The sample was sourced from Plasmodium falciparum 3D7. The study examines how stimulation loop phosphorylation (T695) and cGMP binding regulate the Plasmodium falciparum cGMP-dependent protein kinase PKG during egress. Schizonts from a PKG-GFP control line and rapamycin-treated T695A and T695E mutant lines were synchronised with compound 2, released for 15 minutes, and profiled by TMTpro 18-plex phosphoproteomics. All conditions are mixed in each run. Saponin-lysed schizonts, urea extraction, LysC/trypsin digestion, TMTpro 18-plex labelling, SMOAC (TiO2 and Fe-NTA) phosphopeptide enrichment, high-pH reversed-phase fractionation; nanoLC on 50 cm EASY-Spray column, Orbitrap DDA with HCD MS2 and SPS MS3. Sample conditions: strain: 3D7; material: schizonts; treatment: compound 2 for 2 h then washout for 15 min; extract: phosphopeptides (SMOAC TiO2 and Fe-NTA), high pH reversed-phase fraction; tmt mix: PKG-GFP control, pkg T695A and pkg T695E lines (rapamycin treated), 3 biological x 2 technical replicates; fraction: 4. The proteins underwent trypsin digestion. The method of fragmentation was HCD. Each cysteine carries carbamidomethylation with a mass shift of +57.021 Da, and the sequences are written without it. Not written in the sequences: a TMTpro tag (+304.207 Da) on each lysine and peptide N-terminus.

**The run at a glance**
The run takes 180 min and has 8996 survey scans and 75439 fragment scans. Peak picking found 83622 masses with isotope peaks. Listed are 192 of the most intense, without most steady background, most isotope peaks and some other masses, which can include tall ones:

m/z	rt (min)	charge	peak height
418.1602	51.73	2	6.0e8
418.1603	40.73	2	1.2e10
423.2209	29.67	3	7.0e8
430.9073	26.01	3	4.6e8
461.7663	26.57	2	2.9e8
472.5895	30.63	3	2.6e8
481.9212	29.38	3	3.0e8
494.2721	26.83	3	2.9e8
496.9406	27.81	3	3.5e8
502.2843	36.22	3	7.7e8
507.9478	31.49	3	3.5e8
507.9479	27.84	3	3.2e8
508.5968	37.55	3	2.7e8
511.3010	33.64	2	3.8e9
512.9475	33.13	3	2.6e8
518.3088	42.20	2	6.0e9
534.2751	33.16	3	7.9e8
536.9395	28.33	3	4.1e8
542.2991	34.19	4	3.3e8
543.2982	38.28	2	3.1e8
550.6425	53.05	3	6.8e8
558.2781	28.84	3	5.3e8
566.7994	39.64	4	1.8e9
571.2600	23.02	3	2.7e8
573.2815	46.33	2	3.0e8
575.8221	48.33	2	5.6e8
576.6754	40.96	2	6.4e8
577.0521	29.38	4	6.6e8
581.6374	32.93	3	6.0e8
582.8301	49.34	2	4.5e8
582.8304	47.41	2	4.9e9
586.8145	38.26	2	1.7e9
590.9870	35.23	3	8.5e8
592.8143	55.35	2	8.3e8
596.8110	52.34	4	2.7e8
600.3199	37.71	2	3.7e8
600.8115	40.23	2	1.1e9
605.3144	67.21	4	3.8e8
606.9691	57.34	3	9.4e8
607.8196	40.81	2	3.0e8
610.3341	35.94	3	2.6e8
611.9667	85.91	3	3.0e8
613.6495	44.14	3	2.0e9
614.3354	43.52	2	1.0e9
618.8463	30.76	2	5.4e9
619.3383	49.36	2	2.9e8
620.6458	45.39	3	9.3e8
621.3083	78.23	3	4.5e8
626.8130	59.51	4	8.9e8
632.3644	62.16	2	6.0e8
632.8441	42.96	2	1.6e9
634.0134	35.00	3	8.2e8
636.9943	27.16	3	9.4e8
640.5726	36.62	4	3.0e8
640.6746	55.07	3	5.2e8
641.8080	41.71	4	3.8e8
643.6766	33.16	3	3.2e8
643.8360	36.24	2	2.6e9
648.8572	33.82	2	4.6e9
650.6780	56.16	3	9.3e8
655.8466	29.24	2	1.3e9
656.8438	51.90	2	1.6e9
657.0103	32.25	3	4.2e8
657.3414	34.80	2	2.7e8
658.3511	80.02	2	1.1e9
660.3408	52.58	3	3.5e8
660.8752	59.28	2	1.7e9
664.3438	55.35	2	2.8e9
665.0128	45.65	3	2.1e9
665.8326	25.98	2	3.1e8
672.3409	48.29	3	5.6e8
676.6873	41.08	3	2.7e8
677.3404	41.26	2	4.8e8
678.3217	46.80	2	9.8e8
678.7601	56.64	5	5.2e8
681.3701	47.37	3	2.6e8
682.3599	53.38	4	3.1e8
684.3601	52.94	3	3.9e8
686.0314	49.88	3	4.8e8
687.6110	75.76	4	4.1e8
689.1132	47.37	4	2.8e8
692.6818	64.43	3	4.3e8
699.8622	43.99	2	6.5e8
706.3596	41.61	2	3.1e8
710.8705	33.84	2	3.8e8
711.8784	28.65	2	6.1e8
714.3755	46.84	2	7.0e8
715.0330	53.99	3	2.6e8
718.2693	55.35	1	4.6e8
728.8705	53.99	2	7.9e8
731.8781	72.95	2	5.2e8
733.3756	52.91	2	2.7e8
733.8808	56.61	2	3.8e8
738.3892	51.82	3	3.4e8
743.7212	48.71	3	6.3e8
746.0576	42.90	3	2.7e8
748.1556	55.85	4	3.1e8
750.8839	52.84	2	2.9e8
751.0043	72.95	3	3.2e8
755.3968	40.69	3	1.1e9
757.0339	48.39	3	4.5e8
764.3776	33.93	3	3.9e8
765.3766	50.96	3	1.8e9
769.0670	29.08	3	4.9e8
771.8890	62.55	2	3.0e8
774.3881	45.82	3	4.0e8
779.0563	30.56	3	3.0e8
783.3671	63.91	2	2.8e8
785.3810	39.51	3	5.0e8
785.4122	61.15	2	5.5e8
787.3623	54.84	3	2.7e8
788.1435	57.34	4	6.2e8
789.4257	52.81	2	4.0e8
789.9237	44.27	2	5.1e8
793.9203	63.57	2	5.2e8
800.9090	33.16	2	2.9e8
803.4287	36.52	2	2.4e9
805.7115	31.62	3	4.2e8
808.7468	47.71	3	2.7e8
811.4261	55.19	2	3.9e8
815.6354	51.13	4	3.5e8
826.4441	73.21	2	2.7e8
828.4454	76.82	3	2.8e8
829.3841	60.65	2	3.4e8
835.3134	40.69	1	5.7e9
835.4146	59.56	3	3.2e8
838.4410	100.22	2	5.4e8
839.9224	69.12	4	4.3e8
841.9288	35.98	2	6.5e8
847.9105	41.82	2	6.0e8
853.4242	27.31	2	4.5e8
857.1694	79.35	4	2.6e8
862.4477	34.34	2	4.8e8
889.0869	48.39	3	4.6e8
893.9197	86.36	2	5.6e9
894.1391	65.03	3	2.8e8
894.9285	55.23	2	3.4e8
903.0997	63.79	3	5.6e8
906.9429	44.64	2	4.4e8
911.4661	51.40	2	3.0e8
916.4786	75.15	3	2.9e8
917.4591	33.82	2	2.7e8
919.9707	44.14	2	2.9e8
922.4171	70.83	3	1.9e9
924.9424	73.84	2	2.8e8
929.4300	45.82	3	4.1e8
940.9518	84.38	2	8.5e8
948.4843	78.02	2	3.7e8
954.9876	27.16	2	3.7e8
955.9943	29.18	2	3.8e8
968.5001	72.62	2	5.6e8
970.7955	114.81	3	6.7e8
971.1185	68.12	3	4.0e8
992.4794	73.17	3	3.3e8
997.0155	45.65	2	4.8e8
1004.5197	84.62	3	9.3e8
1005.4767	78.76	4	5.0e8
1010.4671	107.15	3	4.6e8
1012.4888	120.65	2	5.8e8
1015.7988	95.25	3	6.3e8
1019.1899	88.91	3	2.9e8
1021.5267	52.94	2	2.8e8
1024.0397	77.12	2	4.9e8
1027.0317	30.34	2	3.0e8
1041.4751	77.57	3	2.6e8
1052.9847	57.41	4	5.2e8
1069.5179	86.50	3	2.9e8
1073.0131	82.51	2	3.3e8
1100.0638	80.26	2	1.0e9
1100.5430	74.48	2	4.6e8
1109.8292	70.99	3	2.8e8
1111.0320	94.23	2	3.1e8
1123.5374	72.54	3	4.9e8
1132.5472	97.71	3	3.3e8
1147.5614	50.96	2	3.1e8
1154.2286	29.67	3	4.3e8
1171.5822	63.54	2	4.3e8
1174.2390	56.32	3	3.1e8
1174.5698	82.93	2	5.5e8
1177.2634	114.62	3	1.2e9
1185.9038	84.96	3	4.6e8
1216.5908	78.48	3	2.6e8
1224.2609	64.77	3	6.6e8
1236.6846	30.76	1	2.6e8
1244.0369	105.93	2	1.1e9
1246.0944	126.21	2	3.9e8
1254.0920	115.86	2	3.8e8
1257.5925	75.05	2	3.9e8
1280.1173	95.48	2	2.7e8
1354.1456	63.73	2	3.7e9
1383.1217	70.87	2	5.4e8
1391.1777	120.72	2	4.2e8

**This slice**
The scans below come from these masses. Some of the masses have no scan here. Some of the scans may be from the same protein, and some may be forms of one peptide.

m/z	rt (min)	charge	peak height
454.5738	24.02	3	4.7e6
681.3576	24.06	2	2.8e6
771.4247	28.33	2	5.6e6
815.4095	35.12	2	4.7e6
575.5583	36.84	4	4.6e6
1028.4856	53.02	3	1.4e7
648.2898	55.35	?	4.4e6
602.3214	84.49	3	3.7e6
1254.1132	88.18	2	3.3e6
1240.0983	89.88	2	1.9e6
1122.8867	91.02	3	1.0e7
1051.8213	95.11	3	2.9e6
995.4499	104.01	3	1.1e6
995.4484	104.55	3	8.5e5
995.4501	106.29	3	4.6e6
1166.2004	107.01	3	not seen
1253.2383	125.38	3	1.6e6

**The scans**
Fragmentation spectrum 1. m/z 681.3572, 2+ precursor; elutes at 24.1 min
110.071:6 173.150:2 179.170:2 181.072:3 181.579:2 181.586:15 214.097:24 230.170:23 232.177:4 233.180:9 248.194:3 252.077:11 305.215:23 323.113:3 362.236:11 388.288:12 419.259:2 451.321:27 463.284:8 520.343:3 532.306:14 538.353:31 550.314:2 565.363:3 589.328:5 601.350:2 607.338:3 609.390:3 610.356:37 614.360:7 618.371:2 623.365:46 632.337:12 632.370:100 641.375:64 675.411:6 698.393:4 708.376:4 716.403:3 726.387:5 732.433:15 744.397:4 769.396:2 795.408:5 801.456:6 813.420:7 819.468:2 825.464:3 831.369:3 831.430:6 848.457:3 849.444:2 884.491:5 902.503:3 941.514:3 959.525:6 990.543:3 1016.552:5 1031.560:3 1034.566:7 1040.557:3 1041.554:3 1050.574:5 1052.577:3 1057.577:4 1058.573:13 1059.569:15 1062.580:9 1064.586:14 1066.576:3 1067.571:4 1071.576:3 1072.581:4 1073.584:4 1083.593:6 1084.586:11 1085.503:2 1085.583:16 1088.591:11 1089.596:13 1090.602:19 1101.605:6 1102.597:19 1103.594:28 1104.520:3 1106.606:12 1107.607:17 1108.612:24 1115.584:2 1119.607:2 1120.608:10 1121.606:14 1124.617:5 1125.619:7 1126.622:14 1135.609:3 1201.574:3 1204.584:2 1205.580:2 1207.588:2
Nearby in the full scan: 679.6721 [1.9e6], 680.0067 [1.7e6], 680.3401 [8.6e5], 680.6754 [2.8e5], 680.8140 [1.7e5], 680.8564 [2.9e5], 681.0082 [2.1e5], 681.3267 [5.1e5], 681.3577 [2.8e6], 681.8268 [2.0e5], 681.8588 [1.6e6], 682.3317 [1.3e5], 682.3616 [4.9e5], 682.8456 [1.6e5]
Sequence: GTS[Phospho]GHSK
Confidence: 95%
Identified fragments:
| m/z | ion |
|---|---|
| 110.071 | immonium H |
| 305.215 | whole tag |
| 362.236 | b1 |
| 451.321 | y1 |
| 463.284 | b2 |
| 520.343 | y2-H2O |
| 532.306 | b3-H3PO4 |
| 538.353 | y2 |
| 589.328 | b4-H3PO4 |
| 632.370 | precursor-H3PO4++ |
| 675.411 | y3 |
| 726.387 | b5-H3PO4 |
| 732.433 | y4 |
| 801.456 | y5-H3PO4 |
| 813.420 | b6-H3PO4 |
| 902.503 | y6-H3PO4 |

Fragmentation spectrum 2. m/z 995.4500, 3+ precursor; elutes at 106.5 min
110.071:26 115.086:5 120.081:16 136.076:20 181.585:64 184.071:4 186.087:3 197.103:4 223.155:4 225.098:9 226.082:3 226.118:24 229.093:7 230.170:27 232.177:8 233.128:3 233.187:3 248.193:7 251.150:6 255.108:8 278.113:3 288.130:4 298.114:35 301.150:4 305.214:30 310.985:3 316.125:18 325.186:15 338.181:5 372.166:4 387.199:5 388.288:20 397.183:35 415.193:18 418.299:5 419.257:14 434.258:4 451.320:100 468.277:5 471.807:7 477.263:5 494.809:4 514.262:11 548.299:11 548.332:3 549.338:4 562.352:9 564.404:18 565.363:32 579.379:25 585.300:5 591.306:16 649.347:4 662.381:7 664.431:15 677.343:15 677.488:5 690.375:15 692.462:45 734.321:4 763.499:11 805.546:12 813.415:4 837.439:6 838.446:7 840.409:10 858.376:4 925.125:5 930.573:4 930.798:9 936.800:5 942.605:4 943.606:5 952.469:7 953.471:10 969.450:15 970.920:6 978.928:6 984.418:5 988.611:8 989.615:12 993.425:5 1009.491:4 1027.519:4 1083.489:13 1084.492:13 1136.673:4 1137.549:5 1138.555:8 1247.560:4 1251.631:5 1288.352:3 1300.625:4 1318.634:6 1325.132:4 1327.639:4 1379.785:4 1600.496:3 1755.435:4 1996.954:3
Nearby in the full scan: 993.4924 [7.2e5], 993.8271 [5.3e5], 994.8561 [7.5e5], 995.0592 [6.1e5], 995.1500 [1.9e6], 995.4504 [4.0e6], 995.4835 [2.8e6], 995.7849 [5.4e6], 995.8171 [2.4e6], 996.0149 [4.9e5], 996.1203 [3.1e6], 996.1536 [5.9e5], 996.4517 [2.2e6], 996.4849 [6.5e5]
Sequence: NEEYENYS[Phospho]NNS[Phospho]FSHILQK
Confidence: 25%
Next best: NEEYENYSNNS[Phospho]FS[Phospho]HILQK (20%); NEEYENYS[Phospho]NNSFS[Phospho]HILQK (15%); NEEYENY[Phospho]SNNS[Phospho]FSHILQK (10%)
Too few site-determining ions to place the modification firmly.
Identified fragments (best match):
| m/z | ion |
|---|---|
| 110.071 | immonium H |
| 120.081 | immonium F |
| 136.076 | immonium Y |
| 305.214 | whole tag |
| 338.181 | int. SHI |
| 372.166 | int. FSH |
| 419.257 | b1 |
| 451.320 | y1 |
| 471.807 | y5++ |
| 548.299 | b2 |
| 562.352 | y2-NH3 |
| 579.379 | y2 |
| 649.347 | a3 |
| 677.343 | b3 |
| 692.462 | y3 |
| 805.546 | y4 |
| 840.409 | b4 |
| 942.605 | y5 |
| 943.606 | y5 isotope |
| 969.450 | b5 |
| 1083.489 | b6 |
| 1084.492 | b6 isotope |

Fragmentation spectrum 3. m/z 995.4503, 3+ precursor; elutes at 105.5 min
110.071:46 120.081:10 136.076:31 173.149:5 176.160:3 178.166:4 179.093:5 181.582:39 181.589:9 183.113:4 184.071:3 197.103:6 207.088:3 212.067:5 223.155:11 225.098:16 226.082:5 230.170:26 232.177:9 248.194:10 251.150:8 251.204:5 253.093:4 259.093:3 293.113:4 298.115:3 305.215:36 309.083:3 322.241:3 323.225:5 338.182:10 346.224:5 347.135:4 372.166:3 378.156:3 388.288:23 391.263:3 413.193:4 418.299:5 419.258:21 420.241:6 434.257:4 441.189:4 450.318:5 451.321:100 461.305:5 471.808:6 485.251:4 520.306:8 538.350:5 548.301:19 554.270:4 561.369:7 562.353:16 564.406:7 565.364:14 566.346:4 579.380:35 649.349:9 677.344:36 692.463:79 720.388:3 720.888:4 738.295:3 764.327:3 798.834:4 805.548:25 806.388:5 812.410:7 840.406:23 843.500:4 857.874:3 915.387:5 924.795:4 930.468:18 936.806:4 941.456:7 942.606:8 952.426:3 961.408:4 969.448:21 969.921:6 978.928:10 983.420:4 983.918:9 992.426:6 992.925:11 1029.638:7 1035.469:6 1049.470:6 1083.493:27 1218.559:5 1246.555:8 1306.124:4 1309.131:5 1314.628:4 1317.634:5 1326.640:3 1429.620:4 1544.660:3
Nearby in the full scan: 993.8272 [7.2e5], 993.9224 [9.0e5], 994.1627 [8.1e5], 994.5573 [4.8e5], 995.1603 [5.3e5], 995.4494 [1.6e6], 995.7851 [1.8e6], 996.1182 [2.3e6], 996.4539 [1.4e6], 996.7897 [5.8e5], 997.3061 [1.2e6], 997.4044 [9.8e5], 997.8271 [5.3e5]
Sequence: NEEYENYS[Phospho]NNS[Phospho]FSHILQK
Confidence: 90%
Identified fragments:
| m/z | ion |
|---|---|
| 110.071 | immonium H |
| 120.081 | immonium F |
| 136.076 | immonium Y |
| 197.103 | int. SH-CO |
| 207.088 | int. SH-H2O |
| 223.155 | int. HI-CO |
| 225.098 | int. SH |
| 251.150 | int. HI |
| 259.093 | int. EE |
| 293.113 | int. EY |
| 305.215 | whole tag |
| 338.182 | int. SHI |
| 372.166 | int. FSH |
| 391.263 | a1 |
| 419.258 | b1 |
| 451.321 | y1 |
| 471.808 | y5++ |
| 485.251 | int. FSHI |
| 520.306 | a2 |
| 548.301 | b2 |
| 561.369 | y2-H2O |
| 562.353 | y2-NH3 |
| 579.380 | y2 |
| 649.349 | a3 |
| 677.344 | b3 |
| 692.463 | y3 |
| 805.548 | y4 |
| 812.410 | a4 |
| 840.406 | b4 |
| 941.456 | a5 |
| 942.606 | y5 |
| 952.426 | b5-NH3 |
| 969.448 | b5 |
| 1029.638 | y6 |
| 1083.493 | b6 |
| 1218.559 | a7 |
| 1246.555 | b7 |
| 1429.620 | b9-H3PO4 |

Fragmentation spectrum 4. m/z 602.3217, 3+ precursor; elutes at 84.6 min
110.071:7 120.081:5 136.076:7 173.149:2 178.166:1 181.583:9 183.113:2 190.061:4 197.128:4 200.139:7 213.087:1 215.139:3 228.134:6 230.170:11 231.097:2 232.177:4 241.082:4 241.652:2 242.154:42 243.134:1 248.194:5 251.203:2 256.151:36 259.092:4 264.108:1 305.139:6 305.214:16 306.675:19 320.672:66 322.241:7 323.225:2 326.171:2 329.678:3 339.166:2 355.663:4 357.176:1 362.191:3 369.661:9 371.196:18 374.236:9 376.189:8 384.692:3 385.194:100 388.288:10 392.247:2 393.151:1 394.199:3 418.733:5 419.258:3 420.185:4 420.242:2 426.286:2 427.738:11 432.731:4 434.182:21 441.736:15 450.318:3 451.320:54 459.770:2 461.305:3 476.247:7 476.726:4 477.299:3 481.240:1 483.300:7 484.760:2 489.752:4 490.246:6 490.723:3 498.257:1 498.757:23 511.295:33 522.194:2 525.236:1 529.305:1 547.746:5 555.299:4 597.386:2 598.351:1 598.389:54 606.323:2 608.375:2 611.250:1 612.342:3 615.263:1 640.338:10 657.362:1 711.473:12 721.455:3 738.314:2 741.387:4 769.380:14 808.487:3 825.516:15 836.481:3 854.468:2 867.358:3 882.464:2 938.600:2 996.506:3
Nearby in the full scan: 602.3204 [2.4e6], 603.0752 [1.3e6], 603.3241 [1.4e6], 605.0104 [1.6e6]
Sequence: S[Phospho]HEEINLFK
Confidence: 99%
Identified fragments:
| m/z | ion |
|---|---|
| 110.071 | immonium H |
| 120.081 | immonium F |
| 200.139 | int. IN-CO |
| 215.139 | int. EI-CO |
| 228.134 | int. IN |
| 231.097 | int. EE-CO |
| 241.082 | int. EE-H2O |
| 243.134 | int. EI |
| 256.151 | b2-H3PO4++ |
| 259.092 | int. EE |
| 305.139 | b2++ |
| 305.214 | whole tag |
| 320.672 | b3-H3PO4++ |
| 339.166 | int. EIN-H2O |
| 357.176 | int. EIN |
| 369.661 | b3++ |
| 385.194 | b4-H3PO4++ |
| 434.182 | b4++ |
| 441.736 | b5-H3PO4++ |
| 451.320 | y1 |
| 490.723 | b5++ |
| 498.757 | b6-H3PO4++ |
| 511.295 | b2-H3PO4 |
| 547.746 | b6++ |
| 555.299 | b7-H3PO4++ |
| 598.389 | y2 |
| 640.338 | b3-H3PO4 |
| 711.473 | y3 |
| 738.314 | b3 |
| 769.380 | b4-H3PO4 |
| 808.487 | y4-NH3 |
| 825.516 | y4 |
| 867.358 | b4 |
| 882.464 | b5-H3PO4 |
| 938.600 | y5 |
| 996.506 | b6-H3PO4 |

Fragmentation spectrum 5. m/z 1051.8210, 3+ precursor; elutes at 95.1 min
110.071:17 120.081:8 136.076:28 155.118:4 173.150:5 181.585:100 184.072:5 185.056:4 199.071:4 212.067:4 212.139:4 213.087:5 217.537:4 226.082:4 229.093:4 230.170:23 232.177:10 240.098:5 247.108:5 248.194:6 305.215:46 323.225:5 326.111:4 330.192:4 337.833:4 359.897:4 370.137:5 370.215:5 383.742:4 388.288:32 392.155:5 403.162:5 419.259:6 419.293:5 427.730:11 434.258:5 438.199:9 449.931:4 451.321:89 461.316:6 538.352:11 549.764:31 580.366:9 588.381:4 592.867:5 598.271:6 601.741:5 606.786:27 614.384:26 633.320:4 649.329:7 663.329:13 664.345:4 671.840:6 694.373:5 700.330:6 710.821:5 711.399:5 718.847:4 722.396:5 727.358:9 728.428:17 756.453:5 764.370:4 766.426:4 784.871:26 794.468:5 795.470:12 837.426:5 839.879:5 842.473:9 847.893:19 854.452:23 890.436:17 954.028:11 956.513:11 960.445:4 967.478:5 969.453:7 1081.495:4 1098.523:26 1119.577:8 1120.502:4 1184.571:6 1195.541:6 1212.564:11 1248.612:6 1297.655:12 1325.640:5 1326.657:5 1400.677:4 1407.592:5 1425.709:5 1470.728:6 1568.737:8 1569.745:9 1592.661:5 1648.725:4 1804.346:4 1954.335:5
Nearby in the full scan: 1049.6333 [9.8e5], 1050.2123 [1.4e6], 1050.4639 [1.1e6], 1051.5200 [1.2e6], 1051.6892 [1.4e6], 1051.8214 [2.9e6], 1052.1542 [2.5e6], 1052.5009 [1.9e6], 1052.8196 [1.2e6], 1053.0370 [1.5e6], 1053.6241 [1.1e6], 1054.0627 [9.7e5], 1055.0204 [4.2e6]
Sequence: RMFDEDNLQDGS[Phospho]IEYNNNYK
Confidence: 99%
Identified fragments:
| m/z | ion |
|---|---|
| 120.081 | immonium F |
| 136.076 | immonium Y |
| 229.093 | int. NN |
| 305.215 | whole tag |
| 370.215 | b3++ |
| 392.155 | int. YNN |
| 427.730 | b4++ |
| 451.321 | y1 |
| 461.316 | b1 |
| 549.764 | b6++ |
| 598.271 | b7-NH3++ |
| 606.786 | b7++ |
| 614.384 | y2 |
| 663.329 | b8++ |
| 711.399 | y3-NH3 |
| 718.847 | b9-NH3++ |
| 722.396 | b3-NH3 |
| 727.358 | b9++ |
| 728.428 | y3 |
| 784.871 | b10++ |
| 837.426 | b4-NH3 |
| 842.473 | y4 |
| 847.893 | b12-H3PO4++ |
| 854.452 | b4 |
| 956.513 | y5 |
| 1081.495 | b6-NH3 |
| 1098.523 | b6 |
| 1119.577 | y6 |
| 1184.571 | a7 |
| 1195.541 | b7-NH3 |
| 1212.564 | b7 |
| 1248.612 | y7 |
| 1297.655 | a8 |
| 1325.640 | b8 |
| 1568.737 | b10 |
| 1569.745 | b10 isotope |

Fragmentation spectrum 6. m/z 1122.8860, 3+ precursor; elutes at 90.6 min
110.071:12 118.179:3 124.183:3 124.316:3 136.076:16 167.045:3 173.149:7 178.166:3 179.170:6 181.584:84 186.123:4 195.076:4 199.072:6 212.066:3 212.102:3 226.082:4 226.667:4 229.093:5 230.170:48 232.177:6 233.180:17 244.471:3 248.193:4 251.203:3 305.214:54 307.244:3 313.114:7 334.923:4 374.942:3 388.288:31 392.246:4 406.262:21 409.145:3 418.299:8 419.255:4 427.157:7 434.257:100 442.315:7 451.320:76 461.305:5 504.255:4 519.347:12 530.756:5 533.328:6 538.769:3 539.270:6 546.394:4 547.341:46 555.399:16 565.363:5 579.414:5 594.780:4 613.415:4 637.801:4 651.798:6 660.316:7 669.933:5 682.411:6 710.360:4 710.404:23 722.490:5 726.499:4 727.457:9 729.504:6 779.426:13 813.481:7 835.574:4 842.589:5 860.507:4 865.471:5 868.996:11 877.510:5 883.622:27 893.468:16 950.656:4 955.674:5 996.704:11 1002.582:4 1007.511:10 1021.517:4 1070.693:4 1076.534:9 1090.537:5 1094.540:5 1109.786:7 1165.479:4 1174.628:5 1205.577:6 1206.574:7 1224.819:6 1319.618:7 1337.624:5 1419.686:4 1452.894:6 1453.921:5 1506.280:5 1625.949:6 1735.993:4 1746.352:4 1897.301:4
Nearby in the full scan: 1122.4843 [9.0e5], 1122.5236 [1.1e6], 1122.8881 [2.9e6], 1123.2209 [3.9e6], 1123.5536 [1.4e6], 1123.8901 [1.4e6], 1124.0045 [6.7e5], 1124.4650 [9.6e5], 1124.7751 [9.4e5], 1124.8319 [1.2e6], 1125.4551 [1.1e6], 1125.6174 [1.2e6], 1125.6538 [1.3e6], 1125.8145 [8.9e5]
Sequence: EIYS[Phospho]NNS[Phospho]ENVQGDNNDIIKK
Confidence: 99%
Identified fragments:
| m/z | ion |
|---|---|
| 136.076 | immonium Y |
| 229.093 | int. NN |
| 305.214 | whole tag |
| 406.262 | a1 |
| 434.257 | b1 |
| 442.315 | y2++ |
| 451.320 | y1 |
| 519.347 | a2 |
| 546.394 | int. IK |
| 547.341 | b2 |
| 555.399 | y4++ |
| 669.933 | y6++ |
| 682.411 | a3 |
| 710.404 | b3 |
| 779.426 | b4-H3PO4 |
| 883.622 | y2 |
| 893.468 | b5-H3PO4 |
| 996.704 | y3 |
| 1007.511 | b6-H3PO4 |
| 1109.786 | y4 |
| 1224.819 | y5 |
| 1452.894 | y7 |
| 1735.993 | y10-NH3 |

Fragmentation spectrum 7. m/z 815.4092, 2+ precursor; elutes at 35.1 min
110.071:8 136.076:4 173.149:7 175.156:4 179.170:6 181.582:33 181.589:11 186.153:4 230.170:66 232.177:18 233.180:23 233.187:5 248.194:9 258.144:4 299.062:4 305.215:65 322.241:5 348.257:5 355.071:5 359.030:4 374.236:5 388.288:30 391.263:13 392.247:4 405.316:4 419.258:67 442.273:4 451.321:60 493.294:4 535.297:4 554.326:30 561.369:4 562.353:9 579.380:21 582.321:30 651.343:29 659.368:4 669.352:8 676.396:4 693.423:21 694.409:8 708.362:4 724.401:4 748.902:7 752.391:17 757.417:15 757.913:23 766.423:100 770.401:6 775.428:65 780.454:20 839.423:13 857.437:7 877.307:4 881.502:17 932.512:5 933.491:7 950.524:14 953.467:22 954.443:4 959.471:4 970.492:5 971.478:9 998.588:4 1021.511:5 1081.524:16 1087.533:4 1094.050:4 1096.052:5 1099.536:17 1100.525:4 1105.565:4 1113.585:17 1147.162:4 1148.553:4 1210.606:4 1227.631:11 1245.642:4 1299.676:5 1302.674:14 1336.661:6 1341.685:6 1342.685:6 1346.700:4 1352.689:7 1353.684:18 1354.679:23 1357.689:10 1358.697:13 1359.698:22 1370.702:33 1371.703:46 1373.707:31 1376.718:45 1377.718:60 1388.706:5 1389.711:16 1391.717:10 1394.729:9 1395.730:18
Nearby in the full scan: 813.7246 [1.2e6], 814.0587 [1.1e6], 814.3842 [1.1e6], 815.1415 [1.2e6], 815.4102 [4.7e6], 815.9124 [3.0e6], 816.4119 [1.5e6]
Sequence: NYS[Phospho]TSNQK
Confidence: 80%
Next best: NYST[Phospho]SNQK (15%); NYSTS[Phospho]NQK (5%)
Too few site-determining ions to place the modification firmly.
Identified fragments (best match):
| m/z | ion |
|---|---|
| 136.076 | immonium Y |
| 305.215 | whole tag |
| 391.263 | a1 |
| 419.258 | b1 |
| 451.321 | y1 |
| 554.326 | a2 |
| 561.369 | y2-H2O |
| 562.353 | y2-NH3 |
| 579.380 | y2 |
| 582.321 | b2 |
| 651.343 | b3-H3PO4 |
| 676.396 | y3-NH3 |
| 693.423 | y3 |
| 752.391 | b4-H3PO4 |
| 766.423 | precursor-H3PO4++ |
| 780.454 | y4 |
| 839.423 | b5-H3PO4 |
| 881.502 | y5 |
| 950.524 | y6-H3PO4 |
| 953.467 | b6-H3PO4 |
| 1081.524 | b7-H3PO4 |
| 1113.585 | y7-H3PO4 |

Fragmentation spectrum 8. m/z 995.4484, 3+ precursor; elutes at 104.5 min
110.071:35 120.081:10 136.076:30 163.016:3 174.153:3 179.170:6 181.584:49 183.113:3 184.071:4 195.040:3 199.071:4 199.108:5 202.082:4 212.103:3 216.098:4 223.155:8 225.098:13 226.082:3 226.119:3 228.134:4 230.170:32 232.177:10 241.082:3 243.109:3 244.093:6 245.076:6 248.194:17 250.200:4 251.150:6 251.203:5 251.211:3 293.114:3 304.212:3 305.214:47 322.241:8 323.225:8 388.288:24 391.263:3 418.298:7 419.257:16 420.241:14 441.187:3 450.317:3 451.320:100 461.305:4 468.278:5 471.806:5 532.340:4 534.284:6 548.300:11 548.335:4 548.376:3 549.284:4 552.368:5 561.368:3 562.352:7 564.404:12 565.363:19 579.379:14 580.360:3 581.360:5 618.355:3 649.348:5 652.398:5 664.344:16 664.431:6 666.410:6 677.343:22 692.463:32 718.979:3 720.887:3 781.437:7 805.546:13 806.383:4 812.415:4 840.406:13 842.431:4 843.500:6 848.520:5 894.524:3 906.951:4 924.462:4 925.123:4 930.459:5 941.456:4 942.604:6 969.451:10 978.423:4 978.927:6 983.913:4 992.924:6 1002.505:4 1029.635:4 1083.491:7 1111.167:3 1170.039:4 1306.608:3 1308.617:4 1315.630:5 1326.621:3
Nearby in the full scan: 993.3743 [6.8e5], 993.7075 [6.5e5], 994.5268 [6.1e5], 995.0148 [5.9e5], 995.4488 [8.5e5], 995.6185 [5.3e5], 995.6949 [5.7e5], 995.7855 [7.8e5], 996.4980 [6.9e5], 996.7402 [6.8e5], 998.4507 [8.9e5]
Sequence: NEEYENYS[Phospho]NNS[Phospho]FSHILQK
Confidence: 45%
Next best: NEEYENY[Phospho]S[Phospho]NNSFSHILQK (25%); NEEYENY[Phospho]SNNS[Phospho]FSHILQK (25%)
Too few site-determining ions to place the modification firmly.
Identified fragments (best match):
| m/z | ion |
|---|---|
| 110.071 | immonium H |
| 120.081 | immonium F |
| 136.076 | immonium Y |
| 305.214 | whole tag |
| 391.263 | a1 |
| 419.257 | b1 |
| 451.320 | y1 |
| 471.806 | y5++ |
| 548.300 | b2 |
| 561.368 | y2-H2O |
| 562.352 | y2-NH3 |
| 579.379 | y2 |
| 649.348 | a3 |
| 677.343 | b3 |
| 692.463 | y3 |
| 805.546 | y4 |
| 812.415 | a4 |
| 840.406 | b4 |
| 941.456 | a5 |
| 942.604 | y5 |
| 969.451 | b5 |
| 1029.635 | y6 |
| 1083.491 | b6 |
| 1170.039 | y16-H3PO4++ |

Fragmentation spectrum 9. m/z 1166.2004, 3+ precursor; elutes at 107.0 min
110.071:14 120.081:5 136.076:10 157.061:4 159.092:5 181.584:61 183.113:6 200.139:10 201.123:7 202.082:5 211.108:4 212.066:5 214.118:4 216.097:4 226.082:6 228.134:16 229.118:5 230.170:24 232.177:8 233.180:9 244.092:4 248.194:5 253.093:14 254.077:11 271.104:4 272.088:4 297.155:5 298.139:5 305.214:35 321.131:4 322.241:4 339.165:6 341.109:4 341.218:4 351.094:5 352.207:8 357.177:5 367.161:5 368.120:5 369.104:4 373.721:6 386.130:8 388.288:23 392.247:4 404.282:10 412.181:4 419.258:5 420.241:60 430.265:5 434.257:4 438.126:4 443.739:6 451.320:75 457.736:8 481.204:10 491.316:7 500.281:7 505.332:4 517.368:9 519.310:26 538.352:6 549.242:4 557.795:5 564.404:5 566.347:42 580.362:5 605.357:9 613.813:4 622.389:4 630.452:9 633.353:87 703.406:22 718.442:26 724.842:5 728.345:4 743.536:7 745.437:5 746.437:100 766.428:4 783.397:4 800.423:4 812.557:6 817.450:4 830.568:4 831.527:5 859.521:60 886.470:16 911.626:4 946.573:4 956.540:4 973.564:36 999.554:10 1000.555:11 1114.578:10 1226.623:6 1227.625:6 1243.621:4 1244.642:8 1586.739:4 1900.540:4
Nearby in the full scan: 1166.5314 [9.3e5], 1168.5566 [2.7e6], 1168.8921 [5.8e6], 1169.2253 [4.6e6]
Sequence: no peptide assigned

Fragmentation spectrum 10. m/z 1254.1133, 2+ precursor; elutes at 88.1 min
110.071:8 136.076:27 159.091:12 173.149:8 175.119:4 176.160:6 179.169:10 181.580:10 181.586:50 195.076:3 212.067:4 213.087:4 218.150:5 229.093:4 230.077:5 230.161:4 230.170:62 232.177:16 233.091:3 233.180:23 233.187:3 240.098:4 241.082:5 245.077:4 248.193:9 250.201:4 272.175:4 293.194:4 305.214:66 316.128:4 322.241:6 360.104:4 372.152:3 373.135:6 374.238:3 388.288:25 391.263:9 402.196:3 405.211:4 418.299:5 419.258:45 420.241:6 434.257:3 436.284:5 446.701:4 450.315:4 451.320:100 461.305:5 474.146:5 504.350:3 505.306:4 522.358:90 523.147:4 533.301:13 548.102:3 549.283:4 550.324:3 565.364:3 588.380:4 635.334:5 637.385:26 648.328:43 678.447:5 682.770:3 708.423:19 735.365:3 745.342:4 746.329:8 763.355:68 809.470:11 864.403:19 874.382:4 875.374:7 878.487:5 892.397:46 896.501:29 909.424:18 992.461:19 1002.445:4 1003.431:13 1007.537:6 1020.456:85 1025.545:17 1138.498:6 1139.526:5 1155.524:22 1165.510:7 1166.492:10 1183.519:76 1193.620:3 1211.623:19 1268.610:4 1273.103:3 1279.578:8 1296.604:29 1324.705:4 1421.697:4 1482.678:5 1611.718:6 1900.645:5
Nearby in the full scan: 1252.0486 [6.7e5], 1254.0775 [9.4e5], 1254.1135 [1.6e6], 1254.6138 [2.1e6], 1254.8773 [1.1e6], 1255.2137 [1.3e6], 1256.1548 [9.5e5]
Sequence: NNDDEQYIWESTADAK
Confidence: 99%
Identified fragments:
| m/z | ion |
|---|---|
| 136.076 | immonium Y |
| 159.091 | immonium W |
| 230.077 | int. ND |
| 245.077 | int. DE |
| 305.214 | whole tag |
| 316.128 | int. WE |
| 360.104 | int. DDE |
| 373.135 | int. DEQ |
| 391.263 | a1 |
| 405.211 | int. QYI |
| 419.258 | b1 |
| 451.320 | y1 |
| 474.146 | int. NDDE |
| 504.350 | y2-H2O |
| 505.306 | a2 |
| 522.358 | y2 |
| 533.301 | b2 |
| 637.385 | y3 |
| 648.328 | b3 |
| 708.423 | y4 |
| 735.365 | a4 |
| 745.342 | b4-H2O |
| 746.329 | b4-NH3 |
| 763.355 | b4 |
| 809.470 | y5 |
| 864.403 | a5 |
| 874.382 | b5-H2O |
| 875.374 | b5-NH3 |
| 878.487 | y6-H2O |
| 892.397 | b5 |
| 896.501 | y6 |
| 992.461 | a6 |
| 1002.445 | b6-H2O |
| 1003.431 | b6-NH3 |
| 1007.537 | y7-H2O |
| 1020.456 | b6 |
| 1025.545 | y7 |
| 1155.524 | a7 |
| 1165.510 | b7-H2O |
| 1166.492 | b7-NH3 |
| 1183.519 | b7 |
| 1193.620 | y8-H2O |
| 1211.623 | y8 |
| 1268.610 | a8 |
| 1279.578 | b8-NH3 |
| 1296.604 | b8 |
| 1324.705 | y9 |
| 1482.678 | b9 |
| 1611.718 | b10 |

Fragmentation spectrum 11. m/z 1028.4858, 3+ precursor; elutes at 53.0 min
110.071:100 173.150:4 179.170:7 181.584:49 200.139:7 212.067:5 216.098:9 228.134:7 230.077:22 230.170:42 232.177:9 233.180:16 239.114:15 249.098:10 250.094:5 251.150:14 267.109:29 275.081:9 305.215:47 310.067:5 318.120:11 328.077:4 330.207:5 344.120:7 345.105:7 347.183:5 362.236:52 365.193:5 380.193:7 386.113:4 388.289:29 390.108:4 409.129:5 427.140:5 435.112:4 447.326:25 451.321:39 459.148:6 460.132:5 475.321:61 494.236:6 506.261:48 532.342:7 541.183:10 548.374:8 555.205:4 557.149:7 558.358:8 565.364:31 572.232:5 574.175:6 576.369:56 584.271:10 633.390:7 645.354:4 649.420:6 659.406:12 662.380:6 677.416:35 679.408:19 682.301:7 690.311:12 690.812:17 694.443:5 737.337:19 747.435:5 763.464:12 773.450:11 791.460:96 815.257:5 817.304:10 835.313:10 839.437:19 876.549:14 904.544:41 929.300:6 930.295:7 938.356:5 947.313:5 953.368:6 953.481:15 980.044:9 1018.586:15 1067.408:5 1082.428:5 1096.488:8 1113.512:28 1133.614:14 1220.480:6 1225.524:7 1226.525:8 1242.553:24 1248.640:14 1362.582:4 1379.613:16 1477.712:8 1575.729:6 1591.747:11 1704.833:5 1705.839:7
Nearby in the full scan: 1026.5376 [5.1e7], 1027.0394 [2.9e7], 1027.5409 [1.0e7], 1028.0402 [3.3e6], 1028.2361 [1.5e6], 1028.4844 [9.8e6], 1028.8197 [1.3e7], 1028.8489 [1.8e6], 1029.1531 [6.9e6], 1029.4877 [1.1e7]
Sequence: GLTTNINDDNDNLHECNCNNK
Confidence: 99%
Identified fragments:
| m/z | ion |
|---|---|
| 110.071 | immonium H |
| 200.139 | int. NI-CO |
| 216.098 | int. TN |
| 228.134 | int. NI |
| 230.077 | int. ND |
| 239.114 | int. HE-CO |
| 249.098 | int. HE-H2O |
| 251.150 | int. LH |
| 267.109 | int. HE |
| 275.081 | int. CN |
| 305.215 | whole tag |
| 344.120 | int. NDN |
| 345.105 | int. NDD |
| 362.236 | b1 |
| 365.193 | int. NLH |
| 380.193 | int. LHE |
| 409.129 | int. HEC-H2O |
| 427.140 | int. HEC |
| 435.112 | int. CNC |
| 447.326 | a2 |
| 451.321 | y1 |
| 459.148 | int. NDDN |
| 460.132 | int. DDND |
| 475.321 | b2 |
| 494.236 | int. NLHE |
| 541.183 | int. HECN |
| 548.374 | a3 |
| 558.358 | b3-H2O |
| 565.364 | y2 |
| 576.369 | b3 |
| 649.420 | a4 |
| 659.406 | b4-H2O |
| 662.380 | y3-NH3 |
| 677.416 | b4 |
| 679.408 | y3 |
| 690.311 | y8++ |
| 690.812 | y8++ isotope |
| 763.464 | a5 |
| 773.450 | b5-H2O |
| 791.460 | b5 |
| 839.437 | y4 |
| 876.549 | a6 |
| 904.544 | b6 |
| 953.481 | y5 |
| 1018.586 | b7 |
| 1096.488 | y6-NH3 |
| 1113.512 | y6 |
| 1133.614 | b8 |
| 1225.524 | y7-NH3 |
| 1226.525 | y7-NH3 isotope |
| 1242.553 | y7 |
| 1248.640 | b9 |
| 1362.582 | y8-NH3 |
| 1379.613 | y8 |
| 1477.712 | b11 |
| 1591.747 | b12 |
| 1704.833 | b13 |
| 1705.839 | b13 isotope |

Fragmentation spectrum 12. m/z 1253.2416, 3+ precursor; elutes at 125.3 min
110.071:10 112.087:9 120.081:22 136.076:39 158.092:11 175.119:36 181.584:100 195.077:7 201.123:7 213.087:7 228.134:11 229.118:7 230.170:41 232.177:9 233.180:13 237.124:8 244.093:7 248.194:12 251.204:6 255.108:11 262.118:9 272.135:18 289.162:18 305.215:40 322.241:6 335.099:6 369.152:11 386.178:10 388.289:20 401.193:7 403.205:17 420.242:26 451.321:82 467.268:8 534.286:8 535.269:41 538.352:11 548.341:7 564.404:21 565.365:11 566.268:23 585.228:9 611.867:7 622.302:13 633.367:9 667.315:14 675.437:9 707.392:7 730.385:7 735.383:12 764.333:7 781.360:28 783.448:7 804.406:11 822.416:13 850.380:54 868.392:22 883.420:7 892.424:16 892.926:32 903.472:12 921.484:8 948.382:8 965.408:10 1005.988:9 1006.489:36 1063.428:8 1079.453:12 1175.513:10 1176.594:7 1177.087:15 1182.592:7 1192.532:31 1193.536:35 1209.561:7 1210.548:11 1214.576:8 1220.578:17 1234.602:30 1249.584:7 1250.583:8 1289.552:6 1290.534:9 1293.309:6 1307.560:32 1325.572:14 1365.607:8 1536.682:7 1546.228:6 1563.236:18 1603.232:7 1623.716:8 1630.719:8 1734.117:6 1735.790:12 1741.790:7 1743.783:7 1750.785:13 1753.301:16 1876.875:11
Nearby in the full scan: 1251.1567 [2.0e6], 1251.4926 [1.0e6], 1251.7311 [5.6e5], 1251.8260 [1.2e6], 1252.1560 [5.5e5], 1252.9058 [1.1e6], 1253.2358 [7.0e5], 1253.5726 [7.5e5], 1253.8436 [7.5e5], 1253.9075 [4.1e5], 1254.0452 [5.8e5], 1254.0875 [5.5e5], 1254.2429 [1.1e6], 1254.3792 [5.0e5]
Sequence: DDSLSVFNRNESDLN[Deamidated]LLDDINDS[Phospho]NTYNNR
Confidence: 70%
Next best: DDSLSVFNRNESDLNLLDDINDS[Phospho]NTYNNR as its M+1 isotope (15%)
A deamidated peptide is hard to tell from a heavier isotope of the unmodified one.
Identified fragments (best match):
| m/z | ion |
|---|---|
| 112.087 | immonium R-NH3 |
| 120.081 | immonium F |
| 136.076 | immonium Y |
| 158.092 | y1-NH3 |
| 175.119 | y1 |
| 201.123 | int. SL |
| 228.134 | int. IN |
| 229.118 | int. DL |
| 244.093 | int. NE |
| 262.118 | int. FN |
| 272.135 | y2-NH3 |
| 289.162 | y2 |
| 305.215 | whole tag |
| 386.178 | y3-NH3 |
| 403.205 | y3 |
| 420.242 | b1 |
| 535.269 | b2 |
| 566.268 | y4 |
| 622.302 | b3 |
| 667.315 | y5 |
| 707.392 | a4 |
| 735.383 | b4 |
| 764.333 | y6-NH3 |
| 781.360 | y6 |
| 804.406 | b5-H2O |
| 822.416 | b5 |
| 850.380 | y7-H3PO4 |
| 883.420 | b13-H2O++ |
| 892.424 | b13++ |
| 892.926 | b13++ isotope |
| 903.472 | b6-H2O |
| 921.484 | b6 |
| 965.408 | y8-H3PO4 |
| 1006.489 | b15++ |
| 1079.453 | y9-H3PO4 |
| 1177.087 | b18++ |
| 1182.592 | b8 |
| 1192.532 | y10-H3PO4 |
| 1193.536 | y10-H3PO4 isotope |
| 1220.578 | precursor-H3PO4+++ |
| 1234.602 | b19++ |
| 1307.560 | y11-H3PO4 |
| 1563.236 | y27-H3PO4++ |
| 1876.875 | y16-H3PO4 |

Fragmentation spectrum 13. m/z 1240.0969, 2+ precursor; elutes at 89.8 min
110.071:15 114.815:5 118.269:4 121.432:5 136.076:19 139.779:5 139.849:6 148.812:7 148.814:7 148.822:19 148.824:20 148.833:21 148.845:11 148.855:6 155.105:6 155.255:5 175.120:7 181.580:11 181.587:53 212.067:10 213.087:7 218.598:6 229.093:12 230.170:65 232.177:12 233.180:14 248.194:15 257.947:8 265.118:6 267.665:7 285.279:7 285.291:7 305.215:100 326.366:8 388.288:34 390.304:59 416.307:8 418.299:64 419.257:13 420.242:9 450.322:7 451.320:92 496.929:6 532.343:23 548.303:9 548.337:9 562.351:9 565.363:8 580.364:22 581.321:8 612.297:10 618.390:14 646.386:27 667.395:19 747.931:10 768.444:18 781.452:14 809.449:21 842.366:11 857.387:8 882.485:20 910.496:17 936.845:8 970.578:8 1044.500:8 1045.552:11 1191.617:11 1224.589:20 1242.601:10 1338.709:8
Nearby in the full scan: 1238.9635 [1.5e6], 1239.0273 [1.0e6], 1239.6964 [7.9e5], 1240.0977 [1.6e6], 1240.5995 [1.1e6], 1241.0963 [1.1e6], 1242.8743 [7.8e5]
Sequence: INNYTES[Phospho]DIYNTSEK
Confidence: 98%
Identified fragments:
| m/z | ion |
|---|---|
| 136.076 | immonium Y |
| 305.215 | whole tag |
| 390.304 | a1 |
| 418.299 | b1 |
| 451.320 | y1 |
| 532.343 | b2 |
| 562.351 | y2-H2O |
| 580.364 | y2 |
| 618.390 | a3 |
| 646.386 | b3 |
| 667.395 | y3 |
| 768.444 | y4 |
| 781.452 | a4 |
| 809.449 | b4 |
| 882.485 | y5 |
| 910.496 | b5 |
| 1045.552 | y6 |

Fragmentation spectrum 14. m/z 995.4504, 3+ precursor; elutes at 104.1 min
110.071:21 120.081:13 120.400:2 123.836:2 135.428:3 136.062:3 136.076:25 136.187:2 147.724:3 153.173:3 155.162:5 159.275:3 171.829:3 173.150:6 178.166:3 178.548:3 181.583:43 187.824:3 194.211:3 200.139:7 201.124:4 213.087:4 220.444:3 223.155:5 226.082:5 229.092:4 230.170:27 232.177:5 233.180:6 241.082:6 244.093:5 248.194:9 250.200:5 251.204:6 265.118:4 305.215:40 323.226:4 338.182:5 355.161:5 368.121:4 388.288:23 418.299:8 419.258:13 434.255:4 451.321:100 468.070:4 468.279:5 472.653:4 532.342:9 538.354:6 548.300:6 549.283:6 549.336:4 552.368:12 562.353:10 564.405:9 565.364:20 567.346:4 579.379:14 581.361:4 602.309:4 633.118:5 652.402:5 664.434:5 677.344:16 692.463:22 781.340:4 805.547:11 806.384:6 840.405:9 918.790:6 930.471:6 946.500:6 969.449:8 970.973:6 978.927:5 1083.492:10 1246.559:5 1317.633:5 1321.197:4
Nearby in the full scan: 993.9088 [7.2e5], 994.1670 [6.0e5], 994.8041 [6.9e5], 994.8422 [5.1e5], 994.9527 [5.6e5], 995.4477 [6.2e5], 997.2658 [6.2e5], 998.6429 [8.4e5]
The same precursor as scan 3. A modification may sit on another residue here, which would move the fragments between the two sites. The peaks in common include that scan's b4, b5, b6, b7, y1, y2, y3 and y4.
Sequence: NEEYENYSNNS[Phospho]FS[Phospho]HILQK
Confidence: 70%
Next best: NEEYENYS[Phospho]NNSFS[Phospho]HILQK (15%); NEEYENYS[Phospho]NNS[Phospho]FSHILQK (10%)
Too few site-determining ions to place the modification firmly.
Identified fragments (best match):
| m/z | ion |
|---|---|
| 110.071 | immonium H |
| 120.081 | immonium F |
| 136.076 | immonium Y |
| 305.215 | whole tag |
| 419.258 | b1 |
| 451.321 | y1 |
| 548.300 | b2 |
| 562.353 | y2-NH3 |
| 579.379 | y2 |
| 677.344 | b3 |
| 692.463 | y3 |
| 805.547 | y4 |
| 840.405 | b4 |
| 969.449 | b5 |
| 1083.492 | b6 |
| 1246.559 | b7 |

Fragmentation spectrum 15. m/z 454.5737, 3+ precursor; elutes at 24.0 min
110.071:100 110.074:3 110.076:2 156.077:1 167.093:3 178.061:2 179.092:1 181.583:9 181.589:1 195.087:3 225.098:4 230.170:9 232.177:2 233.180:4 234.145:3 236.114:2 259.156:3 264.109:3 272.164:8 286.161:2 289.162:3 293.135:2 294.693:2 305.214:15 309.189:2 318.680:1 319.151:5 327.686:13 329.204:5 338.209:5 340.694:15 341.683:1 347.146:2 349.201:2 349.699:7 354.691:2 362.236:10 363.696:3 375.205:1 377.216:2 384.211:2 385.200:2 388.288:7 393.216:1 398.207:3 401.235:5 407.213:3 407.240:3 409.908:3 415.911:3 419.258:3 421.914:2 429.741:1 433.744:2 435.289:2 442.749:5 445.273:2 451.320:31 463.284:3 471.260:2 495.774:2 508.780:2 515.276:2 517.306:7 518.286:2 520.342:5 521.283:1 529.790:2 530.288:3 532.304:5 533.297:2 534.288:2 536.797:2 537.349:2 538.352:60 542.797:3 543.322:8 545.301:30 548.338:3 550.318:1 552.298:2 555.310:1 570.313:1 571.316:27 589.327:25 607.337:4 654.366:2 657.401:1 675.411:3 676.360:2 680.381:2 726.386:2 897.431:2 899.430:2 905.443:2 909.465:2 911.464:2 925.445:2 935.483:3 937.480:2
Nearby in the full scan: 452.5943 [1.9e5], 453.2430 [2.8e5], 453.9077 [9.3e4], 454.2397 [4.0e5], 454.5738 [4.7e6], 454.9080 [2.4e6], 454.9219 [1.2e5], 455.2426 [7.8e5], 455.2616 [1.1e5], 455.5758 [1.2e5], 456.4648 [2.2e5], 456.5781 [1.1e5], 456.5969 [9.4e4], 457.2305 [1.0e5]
Same neutral mass as scan 1, in a different charge state and at about the same time. The peaks in common include scan 1's b1, b2, y1, y2 and y3.
Sequence: GTS[Phospho]GHSK
Confidence: 98%
Identified fragments:
| m/z | ion |
|---|---|
| 110.071 | immonium H |
| 167.093 | int. GH-CO |
| 195.087 | int. GH |
| 225.098 | int. HS |
| 305.214 | whole tag |
| 329.204 | y3-H2O++ |
| 338.209 | y3++ |
| 362.236 | b1 |
| 363.696 | b5-H3PO4++ |
| 401.235 | y5-H3PO4++ |
| 407.213 | b6-H3PO4++ |
| 421.914 | precursor-H3PO4+++ |
| 435.289 | a2 |
| 445.273 | b2-H2O |
| 451.320 | y1 |
| 463.284 | b2 |
| 520.342 | y2-H2O |
| 532.304 | b3-H3PO4 |
| 538.352 | y2 |
| 589.327 | b4-H3PO4 |
| 657.401 | y3-H2O |
| 675.411 | y3 |
| 726.386 | b5-H3PO4 |
| 899.430 | y5 |

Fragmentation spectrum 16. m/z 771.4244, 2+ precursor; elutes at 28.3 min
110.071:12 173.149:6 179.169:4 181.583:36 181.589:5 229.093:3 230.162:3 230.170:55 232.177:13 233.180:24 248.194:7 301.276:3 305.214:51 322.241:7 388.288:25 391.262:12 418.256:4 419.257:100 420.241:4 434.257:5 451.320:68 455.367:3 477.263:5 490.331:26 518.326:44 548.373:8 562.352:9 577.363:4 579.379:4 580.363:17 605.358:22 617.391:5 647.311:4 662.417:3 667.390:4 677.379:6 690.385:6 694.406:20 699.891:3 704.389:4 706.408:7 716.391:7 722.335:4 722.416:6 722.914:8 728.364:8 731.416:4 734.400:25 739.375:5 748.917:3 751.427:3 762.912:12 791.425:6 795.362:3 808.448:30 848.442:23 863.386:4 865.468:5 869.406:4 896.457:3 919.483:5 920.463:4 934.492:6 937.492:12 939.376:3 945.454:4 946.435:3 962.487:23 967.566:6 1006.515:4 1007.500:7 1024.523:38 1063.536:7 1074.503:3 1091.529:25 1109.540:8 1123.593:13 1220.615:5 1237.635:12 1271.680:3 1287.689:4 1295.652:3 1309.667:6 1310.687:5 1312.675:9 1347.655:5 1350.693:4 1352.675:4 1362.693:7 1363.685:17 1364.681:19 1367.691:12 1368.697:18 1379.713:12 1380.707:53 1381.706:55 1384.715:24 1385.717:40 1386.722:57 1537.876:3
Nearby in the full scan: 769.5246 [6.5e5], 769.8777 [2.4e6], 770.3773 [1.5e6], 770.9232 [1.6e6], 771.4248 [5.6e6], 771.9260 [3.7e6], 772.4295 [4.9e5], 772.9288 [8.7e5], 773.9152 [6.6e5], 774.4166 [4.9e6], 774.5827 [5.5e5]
Sequence: NVSENNEK
Confidence: 99%
Identified fragments:
| m/z | ion |
|---|---|
| 229.093 | int. NN |
| 305.214 | whole tag |
| 391.262 | a1 |
| 419.257 | b1 |
| 451.320 | y1 |
| 490.331 | a2 |
| 518.326 | b2 |
| 562.352 | y2-H2O |
| 577.363 | a3 |
| 580.363 | y2 |
| 605.358 | b3 |
| 677.379 | y3-NH3 |
| 694.406 | y3 |
| 706.408 | a4 |
| 716.391 | b4-H2O |
| 734.400 | b4 |
| 762.912 | precursor-NH3++ |
| 791.425 | y4-NH3 |
| 808.448 | y4 |
| 848.442 | b5 |
| 919.483 | y5-H2O |
| 920.463 | y5-NH3 |
| 934.492 | a6 |
| 937.492 | y5 |
| 945.454 | b6-NH3 |
| 962.487 | b6 |
| 1006.515 | y6-H2O |
| 1007.500 | y6-NH3 |
| 1024.523 | y6 |
| 1063.536 | a7 |
| 1074.503 | b7-NH3 |
| 1091.529 | b7 |
| 1123.593 | y7 |

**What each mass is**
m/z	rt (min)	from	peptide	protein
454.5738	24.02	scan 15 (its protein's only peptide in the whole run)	GTS[Phospho]GHSK	26S proteasome regulatory subunit 4 homolog (Q8IJW0) (rests on one peptide)
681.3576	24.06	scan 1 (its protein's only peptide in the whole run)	GTS[Phospho]GHSK	26S proteasome regulatory subunit 4 homolog (Q8IJW0) (rests on one peptide)
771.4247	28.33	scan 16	NVSENNEK	Golgi protein 2 (Q8IIC8)
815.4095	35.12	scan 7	NYS[Phospho]TSNQK (site uncertain)	Spindle assembly abnormal protein 4, putative (Q8IKP6)
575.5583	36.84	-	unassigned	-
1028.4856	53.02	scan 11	GLTTNINDDNDNLHECNCNNK	Golgi protein 2 (Q8IIC8)
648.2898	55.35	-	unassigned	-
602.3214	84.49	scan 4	S[Phospho]HEEINLFK	Spindle assembly abnormal protein 4, putative (Q8IKP6)
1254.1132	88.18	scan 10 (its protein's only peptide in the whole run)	NNDDEQYIWESTADAK	Endoplasmin, putative (Q8I0V4) (rests on one peptide)
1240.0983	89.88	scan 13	INNYTES[Phospho]DIYNTSEK	Spindle assembly abnormal protein 4, putative (Q8IKP6)
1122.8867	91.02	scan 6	EIYS[Phospho]NNS[Phospho]ENVQGDNNDIIKK	Spindle assembly abnormal protein 4, putative (Q8IKP6)
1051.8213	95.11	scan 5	RMFDEDNLQDGS[Phospho]IEYNNNYK	Spindle assembly abnormal protein 4, putative (Q8IKP6)
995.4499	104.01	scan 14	NEEYENYSNNS[Phospho]FS[Phospho]HILQK (site uncertain)	Spindle assembly abnormal protein 4, putative (Q8IKP6)
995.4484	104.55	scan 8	NEEYENYS[Phospho]NNS[Phospho]FSHILQK (site uncertain)	Spindle assembly abnormal protein 4, putative (Q8IKP6)
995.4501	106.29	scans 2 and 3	NEEYENYS[Phospho]NNS[Phospho]FSHILQK	Spindle assembly abnormal protein 4, putative (Q8IKP6)
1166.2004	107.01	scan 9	unassigned	-
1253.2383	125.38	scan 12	DDSLSVFNRNESDLN[Deamidated]LLDDINDS[Phospho]NTYNNR (uncertain)	Spindle assembly abnormal protein 4, putative (Q8IKP6)

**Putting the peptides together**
- Scans 3, 4, 5, 6, 7, 8, 12, 13 and 14: 7 peptides of Spindle assembly abnormal protein 4, putative (PF3D7_1458500, Q8IKP6). These scans cover residues 57-76, 168-176, 232-260, 311-328, 555-574, 635-649 and 1269-1276 of its 1469 residues. Scan 2 may belong here too.
- Scans 11 and 16: 2 peptides of Golgi protein 2 (PF3D7_1123500, Q8IIC8). These scans cover residues 498-505 and 612-632 of its 1336 residues.